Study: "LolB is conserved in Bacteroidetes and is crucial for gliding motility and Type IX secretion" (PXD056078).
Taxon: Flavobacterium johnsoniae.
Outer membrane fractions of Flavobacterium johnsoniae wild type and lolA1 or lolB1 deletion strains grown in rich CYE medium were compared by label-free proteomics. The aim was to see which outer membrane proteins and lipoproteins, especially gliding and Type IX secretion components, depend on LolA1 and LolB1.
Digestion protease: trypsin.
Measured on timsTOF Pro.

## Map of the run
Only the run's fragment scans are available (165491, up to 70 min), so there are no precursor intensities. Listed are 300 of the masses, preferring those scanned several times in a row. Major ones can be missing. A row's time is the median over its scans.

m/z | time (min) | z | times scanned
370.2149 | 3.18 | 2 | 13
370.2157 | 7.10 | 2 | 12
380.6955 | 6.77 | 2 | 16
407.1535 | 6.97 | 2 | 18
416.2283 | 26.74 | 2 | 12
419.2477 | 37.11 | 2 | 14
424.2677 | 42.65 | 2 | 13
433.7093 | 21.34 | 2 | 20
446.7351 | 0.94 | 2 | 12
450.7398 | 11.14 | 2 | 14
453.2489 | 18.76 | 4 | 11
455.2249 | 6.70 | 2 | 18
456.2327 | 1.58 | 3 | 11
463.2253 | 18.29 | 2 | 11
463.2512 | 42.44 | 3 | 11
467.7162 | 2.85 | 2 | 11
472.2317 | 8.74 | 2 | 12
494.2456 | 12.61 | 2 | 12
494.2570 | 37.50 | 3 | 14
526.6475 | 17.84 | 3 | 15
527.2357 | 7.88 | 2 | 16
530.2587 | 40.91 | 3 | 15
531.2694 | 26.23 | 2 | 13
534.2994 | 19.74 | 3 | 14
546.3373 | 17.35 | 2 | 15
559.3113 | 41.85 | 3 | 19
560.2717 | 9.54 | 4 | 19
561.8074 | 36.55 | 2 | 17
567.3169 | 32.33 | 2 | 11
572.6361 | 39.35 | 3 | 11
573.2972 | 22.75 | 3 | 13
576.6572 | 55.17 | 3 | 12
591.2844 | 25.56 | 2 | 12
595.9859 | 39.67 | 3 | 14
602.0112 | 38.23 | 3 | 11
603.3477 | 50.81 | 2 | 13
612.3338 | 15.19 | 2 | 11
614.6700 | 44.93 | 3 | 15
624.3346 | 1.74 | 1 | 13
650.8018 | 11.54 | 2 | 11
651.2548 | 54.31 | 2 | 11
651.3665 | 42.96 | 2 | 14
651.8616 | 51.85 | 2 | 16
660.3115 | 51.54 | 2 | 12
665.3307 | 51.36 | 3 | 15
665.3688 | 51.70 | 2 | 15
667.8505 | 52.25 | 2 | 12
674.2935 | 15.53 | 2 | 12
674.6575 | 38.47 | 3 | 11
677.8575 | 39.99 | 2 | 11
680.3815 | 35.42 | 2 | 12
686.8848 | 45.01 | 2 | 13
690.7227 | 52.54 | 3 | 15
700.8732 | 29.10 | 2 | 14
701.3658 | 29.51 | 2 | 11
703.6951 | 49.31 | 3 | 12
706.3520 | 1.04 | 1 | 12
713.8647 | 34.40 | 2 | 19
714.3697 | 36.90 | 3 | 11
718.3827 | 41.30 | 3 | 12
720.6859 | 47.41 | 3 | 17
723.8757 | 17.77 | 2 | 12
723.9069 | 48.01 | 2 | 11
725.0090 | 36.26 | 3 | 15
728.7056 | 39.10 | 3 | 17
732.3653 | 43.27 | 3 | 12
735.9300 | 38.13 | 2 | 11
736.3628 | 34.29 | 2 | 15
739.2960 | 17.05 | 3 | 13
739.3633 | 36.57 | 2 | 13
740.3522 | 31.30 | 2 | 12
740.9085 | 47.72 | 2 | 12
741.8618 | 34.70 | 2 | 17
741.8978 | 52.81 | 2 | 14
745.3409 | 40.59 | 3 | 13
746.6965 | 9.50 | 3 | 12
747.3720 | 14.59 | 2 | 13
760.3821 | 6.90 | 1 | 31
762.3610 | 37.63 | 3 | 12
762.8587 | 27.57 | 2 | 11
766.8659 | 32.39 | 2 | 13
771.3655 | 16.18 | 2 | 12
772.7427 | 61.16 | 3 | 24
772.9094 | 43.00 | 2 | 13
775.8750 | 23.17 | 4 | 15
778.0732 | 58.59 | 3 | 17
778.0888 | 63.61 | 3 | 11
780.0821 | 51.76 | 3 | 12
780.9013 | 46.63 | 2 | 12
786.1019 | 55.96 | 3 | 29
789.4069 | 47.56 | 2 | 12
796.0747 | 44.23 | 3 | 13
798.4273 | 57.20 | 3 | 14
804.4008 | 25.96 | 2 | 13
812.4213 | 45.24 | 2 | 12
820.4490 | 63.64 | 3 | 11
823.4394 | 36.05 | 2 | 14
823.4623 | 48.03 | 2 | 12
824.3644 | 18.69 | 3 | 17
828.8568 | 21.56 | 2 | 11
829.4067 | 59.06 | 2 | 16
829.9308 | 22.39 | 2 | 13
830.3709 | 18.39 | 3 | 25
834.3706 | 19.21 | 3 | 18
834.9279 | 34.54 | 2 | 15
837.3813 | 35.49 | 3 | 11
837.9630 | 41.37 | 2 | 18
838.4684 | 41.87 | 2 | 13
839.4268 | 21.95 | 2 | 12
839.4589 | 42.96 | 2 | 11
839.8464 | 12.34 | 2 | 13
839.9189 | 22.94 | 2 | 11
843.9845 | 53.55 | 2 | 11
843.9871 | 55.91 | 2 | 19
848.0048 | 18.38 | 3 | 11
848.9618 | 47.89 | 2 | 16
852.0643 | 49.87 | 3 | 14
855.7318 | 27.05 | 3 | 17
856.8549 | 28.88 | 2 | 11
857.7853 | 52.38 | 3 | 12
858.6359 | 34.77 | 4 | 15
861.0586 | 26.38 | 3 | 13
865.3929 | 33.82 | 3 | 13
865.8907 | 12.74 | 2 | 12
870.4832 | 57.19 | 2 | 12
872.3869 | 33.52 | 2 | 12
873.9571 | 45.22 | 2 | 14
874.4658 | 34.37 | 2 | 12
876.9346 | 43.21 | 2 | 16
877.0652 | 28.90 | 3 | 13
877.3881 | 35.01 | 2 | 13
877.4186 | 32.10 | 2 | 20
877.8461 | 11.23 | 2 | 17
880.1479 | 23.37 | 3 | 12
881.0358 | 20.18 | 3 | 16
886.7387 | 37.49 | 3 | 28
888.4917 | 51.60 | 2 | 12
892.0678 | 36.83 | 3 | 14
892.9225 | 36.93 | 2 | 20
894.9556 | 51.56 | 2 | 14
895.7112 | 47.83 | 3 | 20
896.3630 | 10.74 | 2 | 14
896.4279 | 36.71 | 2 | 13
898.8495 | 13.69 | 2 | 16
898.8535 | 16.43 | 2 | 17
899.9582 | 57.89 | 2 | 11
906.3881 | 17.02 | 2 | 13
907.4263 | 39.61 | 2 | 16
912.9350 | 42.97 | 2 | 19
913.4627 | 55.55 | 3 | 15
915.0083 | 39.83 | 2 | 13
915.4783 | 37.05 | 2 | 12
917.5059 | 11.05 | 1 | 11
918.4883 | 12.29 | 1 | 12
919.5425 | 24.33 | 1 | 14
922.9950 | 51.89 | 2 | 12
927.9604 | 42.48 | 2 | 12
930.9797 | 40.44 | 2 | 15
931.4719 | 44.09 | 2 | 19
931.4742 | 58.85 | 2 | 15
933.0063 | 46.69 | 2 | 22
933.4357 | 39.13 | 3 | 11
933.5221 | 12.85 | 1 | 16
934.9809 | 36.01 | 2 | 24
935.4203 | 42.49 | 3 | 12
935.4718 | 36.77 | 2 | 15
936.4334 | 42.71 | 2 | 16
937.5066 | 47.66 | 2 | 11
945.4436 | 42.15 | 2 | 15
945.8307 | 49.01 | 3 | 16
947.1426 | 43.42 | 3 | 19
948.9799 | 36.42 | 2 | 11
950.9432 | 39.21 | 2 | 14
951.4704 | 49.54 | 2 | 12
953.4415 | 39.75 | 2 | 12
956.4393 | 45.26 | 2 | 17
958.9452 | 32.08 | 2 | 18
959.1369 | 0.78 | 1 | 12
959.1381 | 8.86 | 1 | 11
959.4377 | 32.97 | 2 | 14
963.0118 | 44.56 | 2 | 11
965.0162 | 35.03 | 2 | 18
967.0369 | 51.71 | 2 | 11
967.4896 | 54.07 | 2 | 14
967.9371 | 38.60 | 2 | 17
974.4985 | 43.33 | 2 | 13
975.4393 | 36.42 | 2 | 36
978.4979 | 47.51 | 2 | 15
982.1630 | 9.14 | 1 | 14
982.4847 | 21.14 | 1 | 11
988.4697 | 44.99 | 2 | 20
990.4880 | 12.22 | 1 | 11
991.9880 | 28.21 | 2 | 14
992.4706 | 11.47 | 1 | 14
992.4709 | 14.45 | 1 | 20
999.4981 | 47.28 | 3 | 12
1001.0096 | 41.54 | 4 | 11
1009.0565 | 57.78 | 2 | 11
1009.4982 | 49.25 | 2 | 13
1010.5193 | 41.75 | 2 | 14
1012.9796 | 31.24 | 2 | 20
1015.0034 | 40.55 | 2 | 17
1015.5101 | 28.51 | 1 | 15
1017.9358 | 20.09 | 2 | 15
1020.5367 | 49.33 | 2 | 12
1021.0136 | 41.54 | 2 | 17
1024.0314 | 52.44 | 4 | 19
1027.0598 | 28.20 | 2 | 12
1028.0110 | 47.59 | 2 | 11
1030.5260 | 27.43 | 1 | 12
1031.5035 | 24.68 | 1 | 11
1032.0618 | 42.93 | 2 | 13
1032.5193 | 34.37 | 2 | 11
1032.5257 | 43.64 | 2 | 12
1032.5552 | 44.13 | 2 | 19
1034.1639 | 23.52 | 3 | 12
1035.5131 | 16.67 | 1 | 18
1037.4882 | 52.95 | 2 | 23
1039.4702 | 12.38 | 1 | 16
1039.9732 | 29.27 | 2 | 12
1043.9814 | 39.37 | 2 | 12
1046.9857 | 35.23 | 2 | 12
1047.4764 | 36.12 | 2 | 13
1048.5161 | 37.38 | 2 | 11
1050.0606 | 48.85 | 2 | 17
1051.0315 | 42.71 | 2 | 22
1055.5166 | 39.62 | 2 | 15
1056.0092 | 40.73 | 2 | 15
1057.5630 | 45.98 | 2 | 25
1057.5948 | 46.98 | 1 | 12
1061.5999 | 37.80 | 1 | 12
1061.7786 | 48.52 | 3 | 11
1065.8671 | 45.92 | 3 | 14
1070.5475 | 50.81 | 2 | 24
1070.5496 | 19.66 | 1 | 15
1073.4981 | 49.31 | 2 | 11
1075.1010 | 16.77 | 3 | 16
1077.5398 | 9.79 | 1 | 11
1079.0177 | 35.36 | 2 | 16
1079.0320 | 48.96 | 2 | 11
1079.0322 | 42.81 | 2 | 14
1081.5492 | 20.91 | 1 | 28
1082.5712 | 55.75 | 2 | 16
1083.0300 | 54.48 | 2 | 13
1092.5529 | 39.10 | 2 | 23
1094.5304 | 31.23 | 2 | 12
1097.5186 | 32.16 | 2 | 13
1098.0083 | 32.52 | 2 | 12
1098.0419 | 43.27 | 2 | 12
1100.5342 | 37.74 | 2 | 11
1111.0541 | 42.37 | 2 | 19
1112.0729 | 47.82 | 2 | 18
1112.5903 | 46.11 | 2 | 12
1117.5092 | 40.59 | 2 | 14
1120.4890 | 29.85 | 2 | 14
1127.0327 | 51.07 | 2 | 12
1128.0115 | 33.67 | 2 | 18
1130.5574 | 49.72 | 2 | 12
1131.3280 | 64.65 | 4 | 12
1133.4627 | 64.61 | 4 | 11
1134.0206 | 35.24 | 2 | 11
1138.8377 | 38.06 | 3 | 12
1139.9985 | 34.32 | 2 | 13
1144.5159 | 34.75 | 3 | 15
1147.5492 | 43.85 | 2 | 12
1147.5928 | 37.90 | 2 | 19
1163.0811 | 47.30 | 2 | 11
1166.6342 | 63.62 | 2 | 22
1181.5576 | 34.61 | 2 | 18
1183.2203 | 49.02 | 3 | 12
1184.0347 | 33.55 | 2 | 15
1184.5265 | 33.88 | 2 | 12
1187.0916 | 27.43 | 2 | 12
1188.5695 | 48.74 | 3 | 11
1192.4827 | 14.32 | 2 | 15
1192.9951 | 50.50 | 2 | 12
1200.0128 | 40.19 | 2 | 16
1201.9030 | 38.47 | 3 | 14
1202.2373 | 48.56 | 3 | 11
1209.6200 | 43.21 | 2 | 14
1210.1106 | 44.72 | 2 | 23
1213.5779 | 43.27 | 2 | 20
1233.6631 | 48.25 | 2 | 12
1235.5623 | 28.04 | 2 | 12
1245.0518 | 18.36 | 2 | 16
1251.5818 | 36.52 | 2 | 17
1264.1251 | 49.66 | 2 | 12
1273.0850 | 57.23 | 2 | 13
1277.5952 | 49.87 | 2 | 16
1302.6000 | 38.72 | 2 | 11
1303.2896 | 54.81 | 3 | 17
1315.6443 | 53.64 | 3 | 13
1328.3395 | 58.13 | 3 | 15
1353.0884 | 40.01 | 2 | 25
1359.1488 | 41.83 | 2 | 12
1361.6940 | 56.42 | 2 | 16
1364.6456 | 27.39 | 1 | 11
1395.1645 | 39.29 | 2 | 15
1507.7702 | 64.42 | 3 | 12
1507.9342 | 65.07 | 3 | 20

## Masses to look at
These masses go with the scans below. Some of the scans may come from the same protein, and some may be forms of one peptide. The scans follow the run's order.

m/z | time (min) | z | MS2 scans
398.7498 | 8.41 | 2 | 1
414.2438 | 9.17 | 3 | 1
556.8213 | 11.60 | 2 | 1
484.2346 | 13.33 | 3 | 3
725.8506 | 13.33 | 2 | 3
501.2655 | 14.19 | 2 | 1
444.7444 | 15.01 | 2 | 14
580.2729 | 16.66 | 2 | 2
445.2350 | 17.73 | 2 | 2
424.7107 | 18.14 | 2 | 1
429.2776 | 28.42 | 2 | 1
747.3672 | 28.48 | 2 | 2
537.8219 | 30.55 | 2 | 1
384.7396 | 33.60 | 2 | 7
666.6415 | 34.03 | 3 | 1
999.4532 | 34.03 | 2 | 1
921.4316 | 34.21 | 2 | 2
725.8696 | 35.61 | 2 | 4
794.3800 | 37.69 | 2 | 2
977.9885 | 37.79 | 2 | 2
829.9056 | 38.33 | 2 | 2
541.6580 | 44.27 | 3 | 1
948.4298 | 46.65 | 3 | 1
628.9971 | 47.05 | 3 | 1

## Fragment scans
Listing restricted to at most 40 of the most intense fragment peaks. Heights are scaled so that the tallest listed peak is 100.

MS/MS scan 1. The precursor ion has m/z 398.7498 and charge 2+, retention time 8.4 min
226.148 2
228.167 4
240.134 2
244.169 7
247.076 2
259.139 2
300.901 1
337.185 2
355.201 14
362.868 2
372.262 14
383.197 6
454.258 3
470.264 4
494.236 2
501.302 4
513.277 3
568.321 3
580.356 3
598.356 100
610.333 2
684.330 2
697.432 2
Assigned peaks: [(244.169, "y2"), (372.262, "y3"), (501.302, "y4"), (598.356, "y5"), (697.432, "y6"), (580.356, "y5-H2O"), (355.201, "internal PEK")]
Interpretation: VVPEKPK (prob. 0.99)
From: Outer membrane transport energization protein TonB (Fjoh_0458, A5FMS5)

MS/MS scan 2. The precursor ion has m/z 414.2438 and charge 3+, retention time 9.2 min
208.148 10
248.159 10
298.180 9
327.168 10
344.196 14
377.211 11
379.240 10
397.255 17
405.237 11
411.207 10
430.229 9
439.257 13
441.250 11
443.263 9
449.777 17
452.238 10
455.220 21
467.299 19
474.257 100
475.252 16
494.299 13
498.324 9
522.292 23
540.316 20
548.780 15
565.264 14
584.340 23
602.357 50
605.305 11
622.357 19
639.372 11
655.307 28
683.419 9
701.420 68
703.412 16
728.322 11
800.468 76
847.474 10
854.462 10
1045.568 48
Assigned peaks: [(248.159, "y2"), (474.257, "y4"), (602.357, "y5"), (701.420, "y6"), (344.196, "b3"), (441.250, "b4"), (540.316, "b5"), (639.372, "b6"), (584.340, "y5-H2O"), (683.419, "y6-H2O"), (327.168, "b3-NH3"), (622.357, "b6-NH3")]
Interpretation: KNTPVVKPETK (prob. 0.99)
From: Outer membrane transport energization protein TonB (Fjoh_0458, A5FMS5)

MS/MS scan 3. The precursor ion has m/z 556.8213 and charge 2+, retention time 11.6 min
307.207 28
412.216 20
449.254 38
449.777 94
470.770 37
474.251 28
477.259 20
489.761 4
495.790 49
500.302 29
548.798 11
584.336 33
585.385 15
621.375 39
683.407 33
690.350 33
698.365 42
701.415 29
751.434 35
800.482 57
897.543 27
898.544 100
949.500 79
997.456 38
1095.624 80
Assigned peaks: [(474.251, "y4"), (701.415, "y6"), (800.482, "y7"), (412.216, "b4"), (584.336, "y5-H2O"), (683.407, "y6-H2O"), (949.500, "b9-NH3")]
Interpretation: NTPVVKPETK (prob. 0.90)
From: Outer membrane transport energization protein TonB (Fjoh_0458, A5FMS5)

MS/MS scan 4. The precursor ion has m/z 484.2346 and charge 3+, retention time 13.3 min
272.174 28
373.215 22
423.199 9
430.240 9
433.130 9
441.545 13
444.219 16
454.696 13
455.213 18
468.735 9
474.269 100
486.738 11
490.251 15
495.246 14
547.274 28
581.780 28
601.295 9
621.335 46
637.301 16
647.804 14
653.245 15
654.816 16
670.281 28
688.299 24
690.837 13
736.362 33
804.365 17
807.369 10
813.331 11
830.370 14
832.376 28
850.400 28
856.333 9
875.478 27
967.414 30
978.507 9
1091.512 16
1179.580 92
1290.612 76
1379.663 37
Assigned peaks: [(272.174, "y2"), (373.215, "y3"), (474.269, "y4"), (621.335, "y5"), (736.362, "y6"), (850.400, "y7"), (978.507, "y8"), (1179.580, "y10"), (654.816, "y11++"), (1379.663, "y12"), (601.295, "b6"), (830.370, "b8"), (581.780, "y10-NH3++"), (1290.612, "y11-H2O"), (813.331, "b8-NH3"), (444.219, "internal SNKN")]
Interpretation: AAESNKNDFTTPR (prob. 0.99)
From: Tetratricopeptide repeat-containing protein (SAMN05444388_103196, A0A1M5KUA8)

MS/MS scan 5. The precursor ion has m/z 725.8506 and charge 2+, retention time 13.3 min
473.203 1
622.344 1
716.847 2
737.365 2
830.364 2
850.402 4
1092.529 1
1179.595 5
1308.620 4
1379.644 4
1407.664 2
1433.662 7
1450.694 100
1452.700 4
Same neutral mass as scan 4, at another charge and at about the same time. Shared peaks include that scan's b8, y7, y10 and y12.
Assigned peaks: [(850.402, "y7"), (1092.529, "y9"), (1179.595, "y10"), (1308.620, "y11"), (1379.644, "y12"), (473.203, "b5"), (830.364, "b8"), (716.847, "parent-H2O++"), (1450.694, "parent")]
Interpretation: AAESNKNDFTTPR (prob. 0.99)
From: Tetratricopeptide repeat-containing protein (SAMN05444388_103196, A0A1M5KUA8)

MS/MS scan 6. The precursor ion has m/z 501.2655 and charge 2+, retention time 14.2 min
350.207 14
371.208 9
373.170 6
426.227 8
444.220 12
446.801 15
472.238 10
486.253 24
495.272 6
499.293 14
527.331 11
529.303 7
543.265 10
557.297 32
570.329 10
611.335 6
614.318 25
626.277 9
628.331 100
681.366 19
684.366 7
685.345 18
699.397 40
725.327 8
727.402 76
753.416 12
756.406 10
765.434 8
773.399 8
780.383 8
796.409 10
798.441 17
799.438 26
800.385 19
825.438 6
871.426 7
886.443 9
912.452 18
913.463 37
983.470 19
Assigned peaks: [(486.253, "b4"), (557.297, "b5"), (628.331, "b6"), (727.402, "b7"), (798.441, "b8"), (871.426, "y9-NH3"), (529.303, "a5")]
Interpretation: IDKEAAVANA (prob. 0.98)
From: Malonyl CoA-acyl carrier protein transacylase (SAMN05444388_101179, A0A1M5FZ31)

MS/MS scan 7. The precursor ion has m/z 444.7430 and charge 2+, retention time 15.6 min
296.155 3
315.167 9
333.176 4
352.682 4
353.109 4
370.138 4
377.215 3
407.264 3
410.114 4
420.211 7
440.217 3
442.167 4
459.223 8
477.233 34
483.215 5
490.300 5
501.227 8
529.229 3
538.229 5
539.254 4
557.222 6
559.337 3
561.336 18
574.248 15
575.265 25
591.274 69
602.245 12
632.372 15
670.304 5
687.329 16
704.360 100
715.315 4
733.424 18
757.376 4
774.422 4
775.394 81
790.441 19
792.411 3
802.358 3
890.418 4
Assigned peaks: [(333.176, "y3"), (420.211, "y4"), (477.233, "y5"), (591.274, "y6"), (704.360, "y7"), (352.682, "y7++"), (775.394, "y8"), (315.167, "y3-H2O"), (459.223, "y5-H2O"), (574.248, "y6-NH3"), (687.329, "y7-NH3"), (757.376, "y8-H2O")]
Interpretation: LALNGSEGK (prob. 0.99)
From: Tetratricopeptide repeat-containing protein (SAMN05444388_103196, A0A1M5KUA8)
Looks chimeric with: VGTAAITTR (2+, m/z 445.26): y3 377.215, y4 490.300, y5 561.336, y6 632.372, y7 733.424, y8 790.441

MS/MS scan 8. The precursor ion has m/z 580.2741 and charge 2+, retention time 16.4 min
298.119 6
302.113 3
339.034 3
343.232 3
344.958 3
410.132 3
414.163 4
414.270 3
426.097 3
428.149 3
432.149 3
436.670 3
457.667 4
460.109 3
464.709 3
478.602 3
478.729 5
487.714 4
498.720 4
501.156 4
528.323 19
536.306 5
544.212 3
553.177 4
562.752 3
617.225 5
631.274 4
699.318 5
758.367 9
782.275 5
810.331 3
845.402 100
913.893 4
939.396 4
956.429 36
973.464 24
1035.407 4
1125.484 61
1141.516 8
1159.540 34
Assigned peaks: [(343.232, "y3"), (414.270, "y4"), (528.323, "y5"), (758.367, "y7"), (845.402, "y8"), (973.464, "y9"), (956.429, "y9-NH3"), (478.729, "y9-NH3++"), (298.119, "b2-NH3"), (1159.540, "parent")]
Interpretation: WQSDDNAPVK (prob. 0.99)
From: Outer membrane transport energization protein TonB (Fjoh_0458, A5FMS5)

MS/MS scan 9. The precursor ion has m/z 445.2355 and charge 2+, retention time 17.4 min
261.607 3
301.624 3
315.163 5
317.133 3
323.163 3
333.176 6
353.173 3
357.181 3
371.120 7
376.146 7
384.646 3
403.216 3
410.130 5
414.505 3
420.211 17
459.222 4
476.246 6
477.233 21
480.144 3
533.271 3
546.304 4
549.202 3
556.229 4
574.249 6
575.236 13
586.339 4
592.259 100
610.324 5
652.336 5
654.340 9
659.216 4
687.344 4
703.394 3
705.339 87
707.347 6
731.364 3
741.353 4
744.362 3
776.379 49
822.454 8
Against scan 7, this peptide measures about 0.99 Da heavier. Shared peaks include that scan's y3, y4 and y5. Moved by the same mass, divided by the ion's charge: scan 7's y6 to 592.259, y7 to 705.339, y7++ to 353.173, y8 to 776.379.
Assigned peaks: [(333.176, "y3"), (420.211, "y4"), (477.233, "y5"), (592.259, "y6"), (705.339, "y7"), (353.173, "y7++"), (776.379, "y8"), (315.163, "y3-H2O"), (459.222, "y5-H2O"), (574.249, "y6-H2O"), (575.236, "y6-NH3"), (687.344, "y7-H2O")]
Interpretation: LALN[+0.9840]GSEGK (prob. 0.99)
From: Tetratricopeptide repeat-containing protein (SAMN05444388_103196, A0A1M5KUA8)

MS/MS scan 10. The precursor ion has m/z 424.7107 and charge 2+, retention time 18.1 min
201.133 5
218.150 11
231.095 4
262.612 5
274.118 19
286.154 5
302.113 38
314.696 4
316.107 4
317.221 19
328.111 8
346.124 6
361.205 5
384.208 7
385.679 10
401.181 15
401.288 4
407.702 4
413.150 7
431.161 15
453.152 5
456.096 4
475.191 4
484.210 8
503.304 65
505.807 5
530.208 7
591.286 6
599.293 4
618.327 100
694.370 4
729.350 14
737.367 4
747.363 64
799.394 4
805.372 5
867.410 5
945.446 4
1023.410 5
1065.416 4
Assigned peaks: [(218.150, "y2"), (317.221, "y3"), (503.304, "y4"), (618.327, "y5"), (747.363, "y6"), (231.095, "b2"), (346.124, "b3"), (729.350, "y6-H2O"), (328.111, "b3-H2O"), (274.118, "internal DW-CO"), (286.154, "internal WV"), (302.113, "internal DW"), (401.181, "internal DWV")]
Interpretation: TEDWVAK (prob. 0.99)
From: Tetratricopeptide repeat-containing protein (SAMN05444388_103196, A0A1M5KUA8)

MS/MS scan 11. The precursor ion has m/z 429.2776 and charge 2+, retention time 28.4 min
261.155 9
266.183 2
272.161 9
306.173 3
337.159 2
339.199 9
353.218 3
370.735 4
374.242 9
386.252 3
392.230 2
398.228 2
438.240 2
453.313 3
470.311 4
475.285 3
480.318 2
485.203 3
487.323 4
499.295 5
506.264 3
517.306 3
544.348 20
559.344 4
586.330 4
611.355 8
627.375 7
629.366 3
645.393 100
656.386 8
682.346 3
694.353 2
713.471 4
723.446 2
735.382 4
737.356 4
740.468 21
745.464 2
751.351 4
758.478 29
Assigned peaks: [(261.155, "y2"), (374.242, "y3"), (487.323, "y4"), (544.348, "y5"), (645.393, "y6"), (758.478, "y7"), (627.375, "y6-H2O"), (740.468, "y7-H2O"), (370.735, "y7-H2O++"), (353.218, "b4-H2O"), (272.161, "internal LTG")]
Interpretation: VLTGLINK (prob. 0.99)
From: Malonyl CoA-acyl carrier protein transacylase (SAMN05444388_101179, A0A1M5FZ31)

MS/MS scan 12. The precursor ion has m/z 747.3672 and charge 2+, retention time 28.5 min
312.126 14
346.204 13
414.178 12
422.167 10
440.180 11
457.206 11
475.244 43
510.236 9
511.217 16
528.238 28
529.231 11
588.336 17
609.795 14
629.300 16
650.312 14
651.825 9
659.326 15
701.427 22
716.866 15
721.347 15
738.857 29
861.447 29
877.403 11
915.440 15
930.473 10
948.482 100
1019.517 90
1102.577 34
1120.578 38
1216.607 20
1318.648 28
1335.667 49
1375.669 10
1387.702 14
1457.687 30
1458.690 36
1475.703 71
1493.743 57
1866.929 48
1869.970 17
Assigned peaks: [(346.204, "y3"), (475.244, "y4"), (588.336, "y5"), (701.427, "y6"), (861.447, "y7"), (948.482, "y8"), (1019.517, "y9"), (1120.578, "y10"), (1335.667, "y12"), (930.473, "y8-H2O"), (1102.577, "y10-H2O"), (1216.607, "y11-H2O"), (1318.648, "y12-NH3"), (659.326, "y12-H2O++"), (457.206, "b5-H2O"), (528.238, "b6-H2O"), (529.231, "b6-NH3"), (738.857, "parent-NH3++")]
Interpretation: GTTNTASC[+57.0215]LLEQAK (prob. 0.99)
From: Outer membrane transport energization protein TonB (Fjoh_0458, A5FMS5)

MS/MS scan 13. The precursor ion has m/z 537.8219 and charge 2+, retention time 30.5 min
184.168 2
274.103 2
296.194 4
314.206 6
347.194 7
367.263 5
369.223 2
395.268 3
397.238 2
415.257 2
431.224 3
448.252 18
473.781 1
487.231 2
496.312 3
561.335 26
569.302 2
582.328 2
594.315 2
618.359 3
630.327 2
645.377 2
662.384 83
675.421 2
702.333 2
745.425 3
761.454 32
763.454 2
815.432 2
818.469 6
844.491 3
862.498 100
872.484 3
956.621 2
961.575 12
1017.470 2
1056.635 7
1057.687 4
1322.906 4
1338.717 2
Assigned peaks: [(662.384, "y6"), (761.454, "y7"), (862.498, "y8"), (961.575, "y9"), (844.491, "y8-H2O"), (395.268, "b4-H2O")]
Interpretation: LVTVIETTAK (prob. 0.90)
From: histidine kinase (BKM63_00230, A0A1J7BYG3)

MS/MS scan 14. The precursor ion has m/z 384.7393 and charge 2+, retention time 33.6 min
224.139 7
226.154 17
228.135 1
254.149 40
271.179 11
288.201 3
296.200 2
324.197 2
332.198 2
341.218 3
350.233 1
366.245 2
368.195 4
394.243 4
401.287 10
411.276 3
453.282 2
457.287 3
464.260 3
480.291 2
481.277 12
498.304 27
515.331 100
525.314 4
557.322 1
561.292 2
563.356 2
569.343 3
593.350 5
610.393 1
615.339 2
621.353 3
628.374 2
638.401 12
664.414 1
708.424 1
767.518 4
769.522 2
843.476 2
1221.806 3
Assigned peaks: [(288.201, "y2"), (401.287, "y3"), (498.304, "y4"), (569.343, "y5"), (271.179, "b3"), (368.195, "b4"), (481.277, "b5"), (480.291, "y4-H2O"), (254.149, "b3-NH3"), (453.282, "a5")]
Interpretation: KAAD[-18.0106]ILR (prob. 0.90)
From: histidine kinase (BKM63_00230, A0A1J7BYG3)

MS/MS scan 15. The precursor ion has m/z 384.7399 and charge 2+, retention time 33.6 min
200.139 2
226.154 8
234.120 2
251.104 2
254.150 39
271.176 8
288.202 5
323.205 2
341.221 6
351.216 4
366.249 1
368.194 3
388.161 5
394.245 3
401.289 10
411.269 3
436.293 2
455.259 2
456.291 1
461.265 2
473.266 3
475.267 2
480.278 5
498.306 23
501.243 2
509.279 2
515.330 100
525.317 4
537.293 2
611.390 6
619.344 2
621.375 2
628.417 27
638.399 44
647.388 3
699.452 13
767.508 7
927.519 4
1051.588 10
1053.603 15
Same precursor as scan 14 and at about the same time. Shared peaks include scan 14's b3, b4, y2, y3 and y4.
Assigned peaks: [(288.202, "y2"), (401.289, "y3"), (498.306, "y4"), (200.139, "b2"), (271.176, "b3"), (368.194, "b4"), (254.150, "b3-NH3")]
Interpretation: KAAD[-18.0106]ILR (prob. 0.90)
From: histidine kinase (BKM63_00230, A0A1J7BYG3)

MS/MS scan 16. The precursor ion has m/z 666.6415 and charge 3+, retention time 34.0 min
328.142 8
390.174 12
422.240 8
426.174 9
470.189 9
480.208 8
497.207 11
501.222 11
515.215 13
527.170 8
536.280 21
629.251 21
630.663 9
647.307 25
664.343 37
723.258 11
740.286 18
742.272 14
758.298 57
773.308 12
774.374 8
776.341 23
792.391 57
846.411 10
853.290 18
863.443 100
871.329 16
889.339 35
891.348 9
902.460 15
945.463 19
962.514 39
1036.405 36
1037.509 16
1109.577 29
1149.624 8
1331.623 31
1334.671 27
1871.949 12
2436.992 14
Assigned peaks: [(422.240, "y3"), (536.280, "y4"), (664.343, "y5"), (792.391, "y6"), (863.443, "y7"), (962.514, "y8"), (1109.577, "y9"), (515.215, "b5"), (629.251, "b6"), (758.298, "b7"), (889.339, "b8"), (1036.405, "b9"), (647.307, "y5-NH3"), (846.411, "y7-NH3"), (945.463, "y8-NH3"), (497.207, "b5-H2O"), (740.286, "b7-H2O"), (871.329, "b8-H2O")]
Interpretation: QDEAANEMFVAQQNFQK (prob. 0.99)
From: Tetratricopeptide repeat-containing protein (SAMN05444388_103196, A0A1M5KUA8)

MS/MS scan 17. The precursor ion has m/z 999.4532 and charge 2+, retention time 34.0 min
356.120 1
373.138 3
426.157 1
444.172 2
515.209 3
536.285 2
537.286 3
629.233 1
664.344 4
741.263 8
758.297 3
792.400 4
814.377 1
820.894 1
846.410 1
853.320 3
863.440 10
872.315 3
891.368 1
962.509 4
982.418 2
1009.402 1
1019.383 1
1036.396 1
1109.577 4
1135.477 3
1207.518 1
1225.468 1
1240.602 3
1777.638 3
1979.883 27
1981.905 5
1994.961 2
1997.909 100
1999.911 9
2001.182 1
The same neutral mass as scan 16, in a different charge state and at about the same time. The peaks in common include scan 16's b5, b7, y4, y5, y6, y7, y8 and y9.
Assigned peaks: [(536.285, "y4"), (664.344, "y5"), (792.400, "y6"), (863.440, "y7"), (962.509, "y8"), (1109.577, "y9"), (373.138, "b3"), (444.172, "b4"), (515.209, "b5"), (758.297, "b7"), (1135.477, "b10"), (846.410, "y7-NH3"), (872.315, "b8-NH3"), (1019.383, "b9-NH3"), (1997.909, "parent")]
Interpretation: QDEAANEMFVAQQNFQK (prob. 0.99)
From: Tetratricopeptide repeat-containing protein (SAMN05444388_103196, A0A1M5KUA8)

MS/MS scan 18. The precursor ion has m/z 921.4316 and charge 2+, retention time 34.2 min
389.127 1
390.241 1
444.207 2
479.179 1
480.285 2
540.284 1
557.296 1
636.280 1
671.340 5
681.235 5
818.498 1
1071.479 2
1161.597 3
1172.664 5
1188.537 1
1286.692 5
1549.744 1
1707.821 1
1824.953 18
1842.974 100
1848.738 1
Assigned peaks: [(480.285, "y4"), (1161.597, "y11"), (1549.744, "y15"), (479.179, "b4"), (681.235, "b6")]
Interpretation: YEGESDPADEAVVYGIK (prob. 0.90)
From: Phosphoribosylpyrophosphate synthetase (SAMN05444388_11410, A0A1M5UIV9)
Looks chimeric with: ESLNLNPEQTTLLDKK (2+, m/z 922.00): b4 444.207, b5 557.296, b6 671.340, y7 818.498, y10 1172.664, y11 1286.692

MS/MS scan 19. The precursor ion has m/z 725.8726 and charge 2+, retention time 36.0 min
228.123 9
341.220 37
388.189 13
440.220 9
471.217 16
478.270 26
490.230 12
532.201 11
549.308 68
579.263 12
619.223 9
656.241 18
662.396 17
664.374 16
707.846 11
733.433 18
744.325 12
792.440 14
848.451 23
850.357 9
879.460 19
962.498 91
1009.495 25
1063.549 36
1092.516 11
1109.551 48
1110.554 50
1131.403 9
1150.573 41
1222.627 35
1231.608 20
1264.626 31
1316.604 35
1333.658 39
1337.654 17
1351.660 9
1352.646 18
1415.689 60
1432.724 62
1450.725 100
Assigned peaks: [(478.270, "y4"), (549.308, "y5"), (662.396, "y6"), (733.433, "y7"), (848.451, "y8"), (962.498, "y9"), (1063.549, "y10"), (1150.573, "y11"), (1264.626, "y12"), (1351.660, "y13"), (388.189, "b4"), (1333.658, "y13-H2O"), (471.217, "b5-H2O"), (1450.725, "parent")]
Interpretation: VSNSTNDALASIMK (prob. 0.90)
From: Outer membrane transport energization protein TonB (Fjoh_0458, A5FMS5)

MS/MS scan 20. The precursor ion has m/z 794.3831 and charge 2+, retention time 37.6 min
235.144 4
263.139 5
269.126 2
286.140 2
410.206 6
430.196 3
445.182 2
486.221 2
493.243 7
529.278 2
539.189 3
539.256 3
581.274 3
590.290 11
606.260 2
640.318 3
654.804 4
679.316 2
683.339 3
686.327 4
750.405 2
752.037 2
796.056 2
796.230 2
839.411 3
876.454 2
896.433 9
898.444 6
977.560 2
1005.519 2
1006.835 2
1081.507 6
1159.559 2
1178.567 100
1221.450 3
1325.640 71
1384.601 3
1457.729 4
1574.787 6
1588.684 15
Assigned peaks: [(493.243, "y5"), (640.318, "y6"), (839.411, "y8"), (896.433, "y9"), (1081.507, "y11"), (1178.567, "y12"), (1325.640, "y13"), (263.139, "b2"), (410.206, "b3"), (581.274, "y12-NH3++"), (654.804, "y13-NH3++"), (235.144, "a2"), (539.256, "internal PGQGAQ")]
Interpretation: YVFPGQGAQFTGMGK (prob. 0.99)
From: Malonyl CoA-acyl carrier protein transacylase (SAMN05444388_101179, A0A1M5FZ31)

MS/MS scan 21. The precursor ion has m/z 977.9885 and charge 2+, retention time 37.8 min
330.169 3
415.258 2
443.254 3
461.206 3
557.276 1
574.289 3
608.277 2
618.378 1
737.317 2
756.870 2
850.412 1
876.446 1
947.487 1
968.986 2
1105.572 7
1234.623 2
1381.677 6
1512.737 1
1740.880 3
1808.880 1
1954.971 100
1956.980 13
Assigned peaks: [(618.378, "y5"), (947.487, "y8"), (1105.572, "y10"), (1234.623, "y11"), (1381.677, "y12"), (1512.737, "y13"), (756.870, "y13++"), (1740.880, "y15"), (330.169, "b3"), (443.254, "b4"), (574.289, "b5"), (850.412, "b7"), (1808.880, "b16"), (415.258, "a4"), (968.986, "parent-H2O++"), (1954.971, "parent"), (461.206, "internal TDIM")]
Interpretation: ITDIMFEGTAEELKETK (prob. 0.99)
From: Malonyl CoA-acyl carrier protein transacylase (SAMN05444388_101179, A0A1M5FZ31)

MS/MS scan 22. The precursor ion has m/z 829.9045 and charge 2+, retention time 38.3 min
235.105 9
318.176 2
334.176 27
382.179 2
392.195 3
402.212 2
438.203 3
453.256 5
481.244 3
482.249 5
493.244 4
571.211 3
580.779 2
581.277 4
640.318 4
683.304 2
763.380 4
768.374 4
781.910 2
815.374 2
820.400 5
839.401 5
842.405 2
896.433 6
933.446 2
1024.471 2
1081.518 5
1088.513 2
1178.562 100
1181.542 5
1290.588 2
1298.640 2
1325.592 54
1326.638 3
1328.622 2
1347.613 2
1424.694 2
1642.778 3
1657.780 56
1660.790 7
Relative to scan 20, this peptide measures about 71.04 Da heavier. Shared peaks include that scan's y5, y6, y8, y9, y11 and y12. Shifted by that mass: that scan's b2 to 334.176 (b3 here), b3 to 481.244 (b4 here).
Assigned peaks: [(392.195, "y4"), (493.244, "y5"), (640.318, "y6"), (768.374, "y7"), (839.401, "y8"), (896.433, "y9"), (1024.471, "y10"), (1081.518, "y11"), (1178.562, "y12"), (1424.694, "y14"), (235.105, "b2"), (334.176, "b3"), (481.244, "b4"), (763.380, "b7"), (820.400, "b8"), (580.779, "y12-H2O++"), (581.277, "y12-NH3++")]
Interpretation: AYVFPGQGAQFTGMGK (prob. 0.99)
From: Malonyl CoA-acyl carrier protein transacylase (SAMN05444388_101179, A0A1M5FZ31)

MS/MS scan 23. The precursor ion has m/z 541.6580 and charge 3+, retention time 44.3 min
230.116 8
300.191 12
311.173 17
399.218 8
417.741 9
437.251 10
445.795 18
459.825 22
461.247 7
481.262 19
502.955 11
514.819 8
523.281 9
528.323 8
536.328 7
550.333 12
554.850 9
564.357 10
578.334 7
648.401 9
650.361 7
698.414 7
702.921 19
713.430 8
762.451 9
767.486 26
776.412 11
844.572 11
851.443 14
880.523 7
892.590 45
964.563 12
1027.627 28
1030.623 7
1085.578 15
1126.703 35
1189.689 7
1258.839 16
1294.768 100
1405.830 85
Assigned peaks: [(767.486, "y7"), (1027.627, "y9"), (1126.703, "y10"), (1294.768, "y12"), (762.451, "y14++"), (1405.830, "b13"), (554.850, "y10-H2O++"), (702.921, "y13-H2O++"), (311.173, "b3-H2O"), (578.334, "b6-H2O"), (230.116, "internal TQ"), (300.191, "internal SVI"), (437.251, "internal LHSV"), (528.323, "internal PAVFL")]
Interpretation: VTQPAVFLHSVILAK (prob. 0.90)
From: Malonyl CoA-acyl carrier protein transacylase (SAMN05444388_101179, A0A1M5FZ31)

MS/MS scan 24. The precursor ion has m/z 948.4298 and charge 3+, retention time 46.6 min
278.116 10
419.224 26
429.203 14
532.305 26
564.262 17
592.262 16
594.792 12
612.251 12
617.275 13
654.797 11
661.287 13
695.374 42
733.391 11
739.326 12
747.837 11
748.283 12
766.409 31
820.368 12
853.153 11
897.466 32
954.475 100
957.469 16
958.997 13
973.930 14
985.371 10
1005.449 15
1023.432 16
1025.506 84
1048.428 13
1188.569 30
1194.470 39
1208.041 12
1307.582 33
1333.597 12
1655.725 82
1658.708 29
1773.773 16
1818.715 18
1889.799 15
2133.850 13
Assigned peaks: [(419.224, "y4"), (532.305, "y5"), (695.374, "y6"), (766.409, "y7"), (897.466, "y8"), (954.475, "y9"), (1025.506, "y10"), (1188.569, "y11"), (594.792, "y11++"), (1208.041, "y23++"), (429.203, "b4"), (592.262, "b5"), (1023.432, "b10"), (1194.470, "b12"), (1307.582, "b13"), (1655.725, "b16"), (1889.799, "b18"), (661.287, "b6-H2O"), (278.116, "internal NY")]
Interpretation: IADEYSGTDAGNLANYYAGMAYLNTGK (prob. 0.99)
From: Tetratricopeptide repeat-containing protein (SAMN05444388_103196, A0A1M5KUA8)

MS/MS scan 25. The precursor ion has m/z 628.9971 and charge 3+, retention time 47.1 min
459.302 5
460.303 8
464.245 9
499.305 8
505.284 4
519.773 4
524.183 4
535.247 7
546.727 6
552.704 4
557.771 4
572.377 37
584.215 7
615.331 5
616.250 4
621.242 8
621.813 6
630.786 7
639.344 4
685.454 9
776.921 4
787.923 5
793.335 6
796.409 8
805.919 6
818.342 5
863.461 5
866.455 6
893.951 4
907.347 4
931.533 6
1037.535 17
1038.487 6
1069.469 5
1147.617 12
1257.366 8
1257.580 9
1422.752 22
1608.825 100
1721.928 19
Assigned peaks: [(572.377, "y6"), (685.454, "y7"), (931.533, "y9"), (1147.617, "y11"), (1422.752, "y13"), (1608.825, "y15"), (1721.928, "y16"), (1069.469, "b9"), (535.247, "b9++"), (796.409, "y15-NH3++")]
Interpretation: YLGEFKSEDMILGALAK (prob. 0.99)
From: Tetratricopeptide repeat-containing protein (SAMN05444388_103196, A0A1M5KUA8)

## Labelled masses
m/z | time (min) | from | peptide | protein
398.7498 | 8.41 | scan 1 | VVPEKPK | Outer membrane transport energization protein TonB (A5FMS5)
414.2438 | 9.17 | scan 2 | KNTPVVKPETK | Outer membrane transport energization protein TonB (A5FMS5)
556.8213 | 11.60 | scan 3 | NTPVVKPETK | Outer membrane transport energization protein TonB (A5FMS5)
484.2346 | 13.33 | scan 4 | AAESNKNDFTTPR | Tetratricopeptide repeat-containing protein (A0A1M5KUA8)
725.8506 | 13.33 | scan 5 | AAESNKNDFTTPR | Tetratricopeptide repeat-containing protein (A0A1M5KUA8)
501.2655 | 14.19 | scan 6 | IDKEAAVANA | Malonyl CoA-acyl carrier protein transacylase (A0A1M5FZ31)
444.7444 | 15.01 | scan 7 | LALNGSEGK | Tetratricopeptide repeat-containing protein (A0A1M5KUA8)
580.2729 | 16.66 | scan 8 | WQSDDNAPVK | Outer membrane transport energization protein TonB (A5FMS5)
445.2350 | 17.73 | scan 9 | LALN[+0.9840]GSEGK | Tetratricopeptide repeat-containing protein (A0A1M5KUA8)
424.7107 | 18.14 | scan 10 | TEDWVAK | Tetratricopeptide repeat-containing protein (A0A1M5KUA8)
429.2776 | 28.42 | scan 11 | VLTGLINK | Malonyl CoA-acyl carrier protein transacylase (A0A1M5FZ31)
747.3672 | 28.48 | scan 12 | GTTNTASC[+57.0215]LLEQAK | Outer membrane transport energization protein TonB (A5FMS5)
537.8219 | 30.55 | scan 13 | LVTVIETTAK | histidine kinase (A0A1J7BYG3)
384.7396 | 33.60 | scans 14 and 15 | KAAD[-18.0106]ILR | histidine kinase (A0A1J7BYG3)
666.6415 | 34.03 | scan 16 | QDEAANEMFVAQQNFQK | Tetratricopeptide repeat-containing protein (A0A1M5KUA8)
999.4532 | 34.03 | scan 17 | QDEAANEMFVAQQNFQK | Tetratricopeptide repeat-containing protein (A0A1M5KUA8)
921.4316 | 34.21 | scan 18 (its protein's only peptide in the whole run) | YEGESDPADEAVVYGIK | Phosphoribosylpyrophosphate synthetase (A0A1M5UIV9) (rests on one peptide)
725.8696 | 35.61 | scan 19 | VSNSTNDALASIMK | Outer membrane transport energization protein TonB (A5FMS5)
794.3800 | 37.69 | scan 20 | YVFPGQGAQFTGMGK | Malonyl CoA-acyl carrier protein transacylase (A0A1M5FZ31)
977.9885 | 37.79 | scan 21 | ITDIMFEGTAEELKETK | Malonyl CoA-acyl carrier protein transacylase (A0A1M5FZ31)
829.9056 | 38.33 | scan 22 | AYVFPGQGAQFTGMGK | Malonyl CoA-acyl carrier protein transacylase (A0A1M5FZ31)
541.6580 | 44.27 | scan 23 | VTQPAVFLHSVILAK | Malonyl CoA-acyl carrier protein transacylase (A0A1M5FZ31)
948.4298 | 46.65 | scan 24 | IADEYSGTDAGNLANYYAGMAYLNTGK | Tetratricopeptide repeat-containing protein (A0A1M5KUA8)
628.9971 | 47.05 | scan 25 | YLGEFKSEDMILGALAK | Tetratricopeptide repeat-containing protein (A0A1M5KUA8)

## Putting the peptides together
- Scans 1, 2, 3, 8, 12 and 19: 6 peptides of Outer membrane transport energization protein TonB (Fjoh_0458, A5FMS5). These scans cover residues 115-146, 258-271 and 279-288 of its 300 residues.
- Scans 4, 5, 7, 9, 10, 16, 17, 24 and 25: 6 peptides of Tetratricopeptide repeat-containing protein (SAMN05444388_103196, A0A1M5KUA8). These scans cover residues 49-55, 86-102, 115-123, 129-155, 162-178 and 201-213 of its 259 residues.
- Scans 6, 11, 20, 21, 22 and 23: 6 peptides of Malonyl CoA-acyl carrier protein transacylase (SAMN05444388_101179, A0A1M5FZ31). These scans cover residues 3-18, 42-73 and 273-290 of its 290 residues.
- Scans 13, 14 and 15: 2 peptides of histidine kinase (BKM63_00230, A0A1J7BYG3). These scans cover residues 150-159 and 161-167 of its 1339 residues.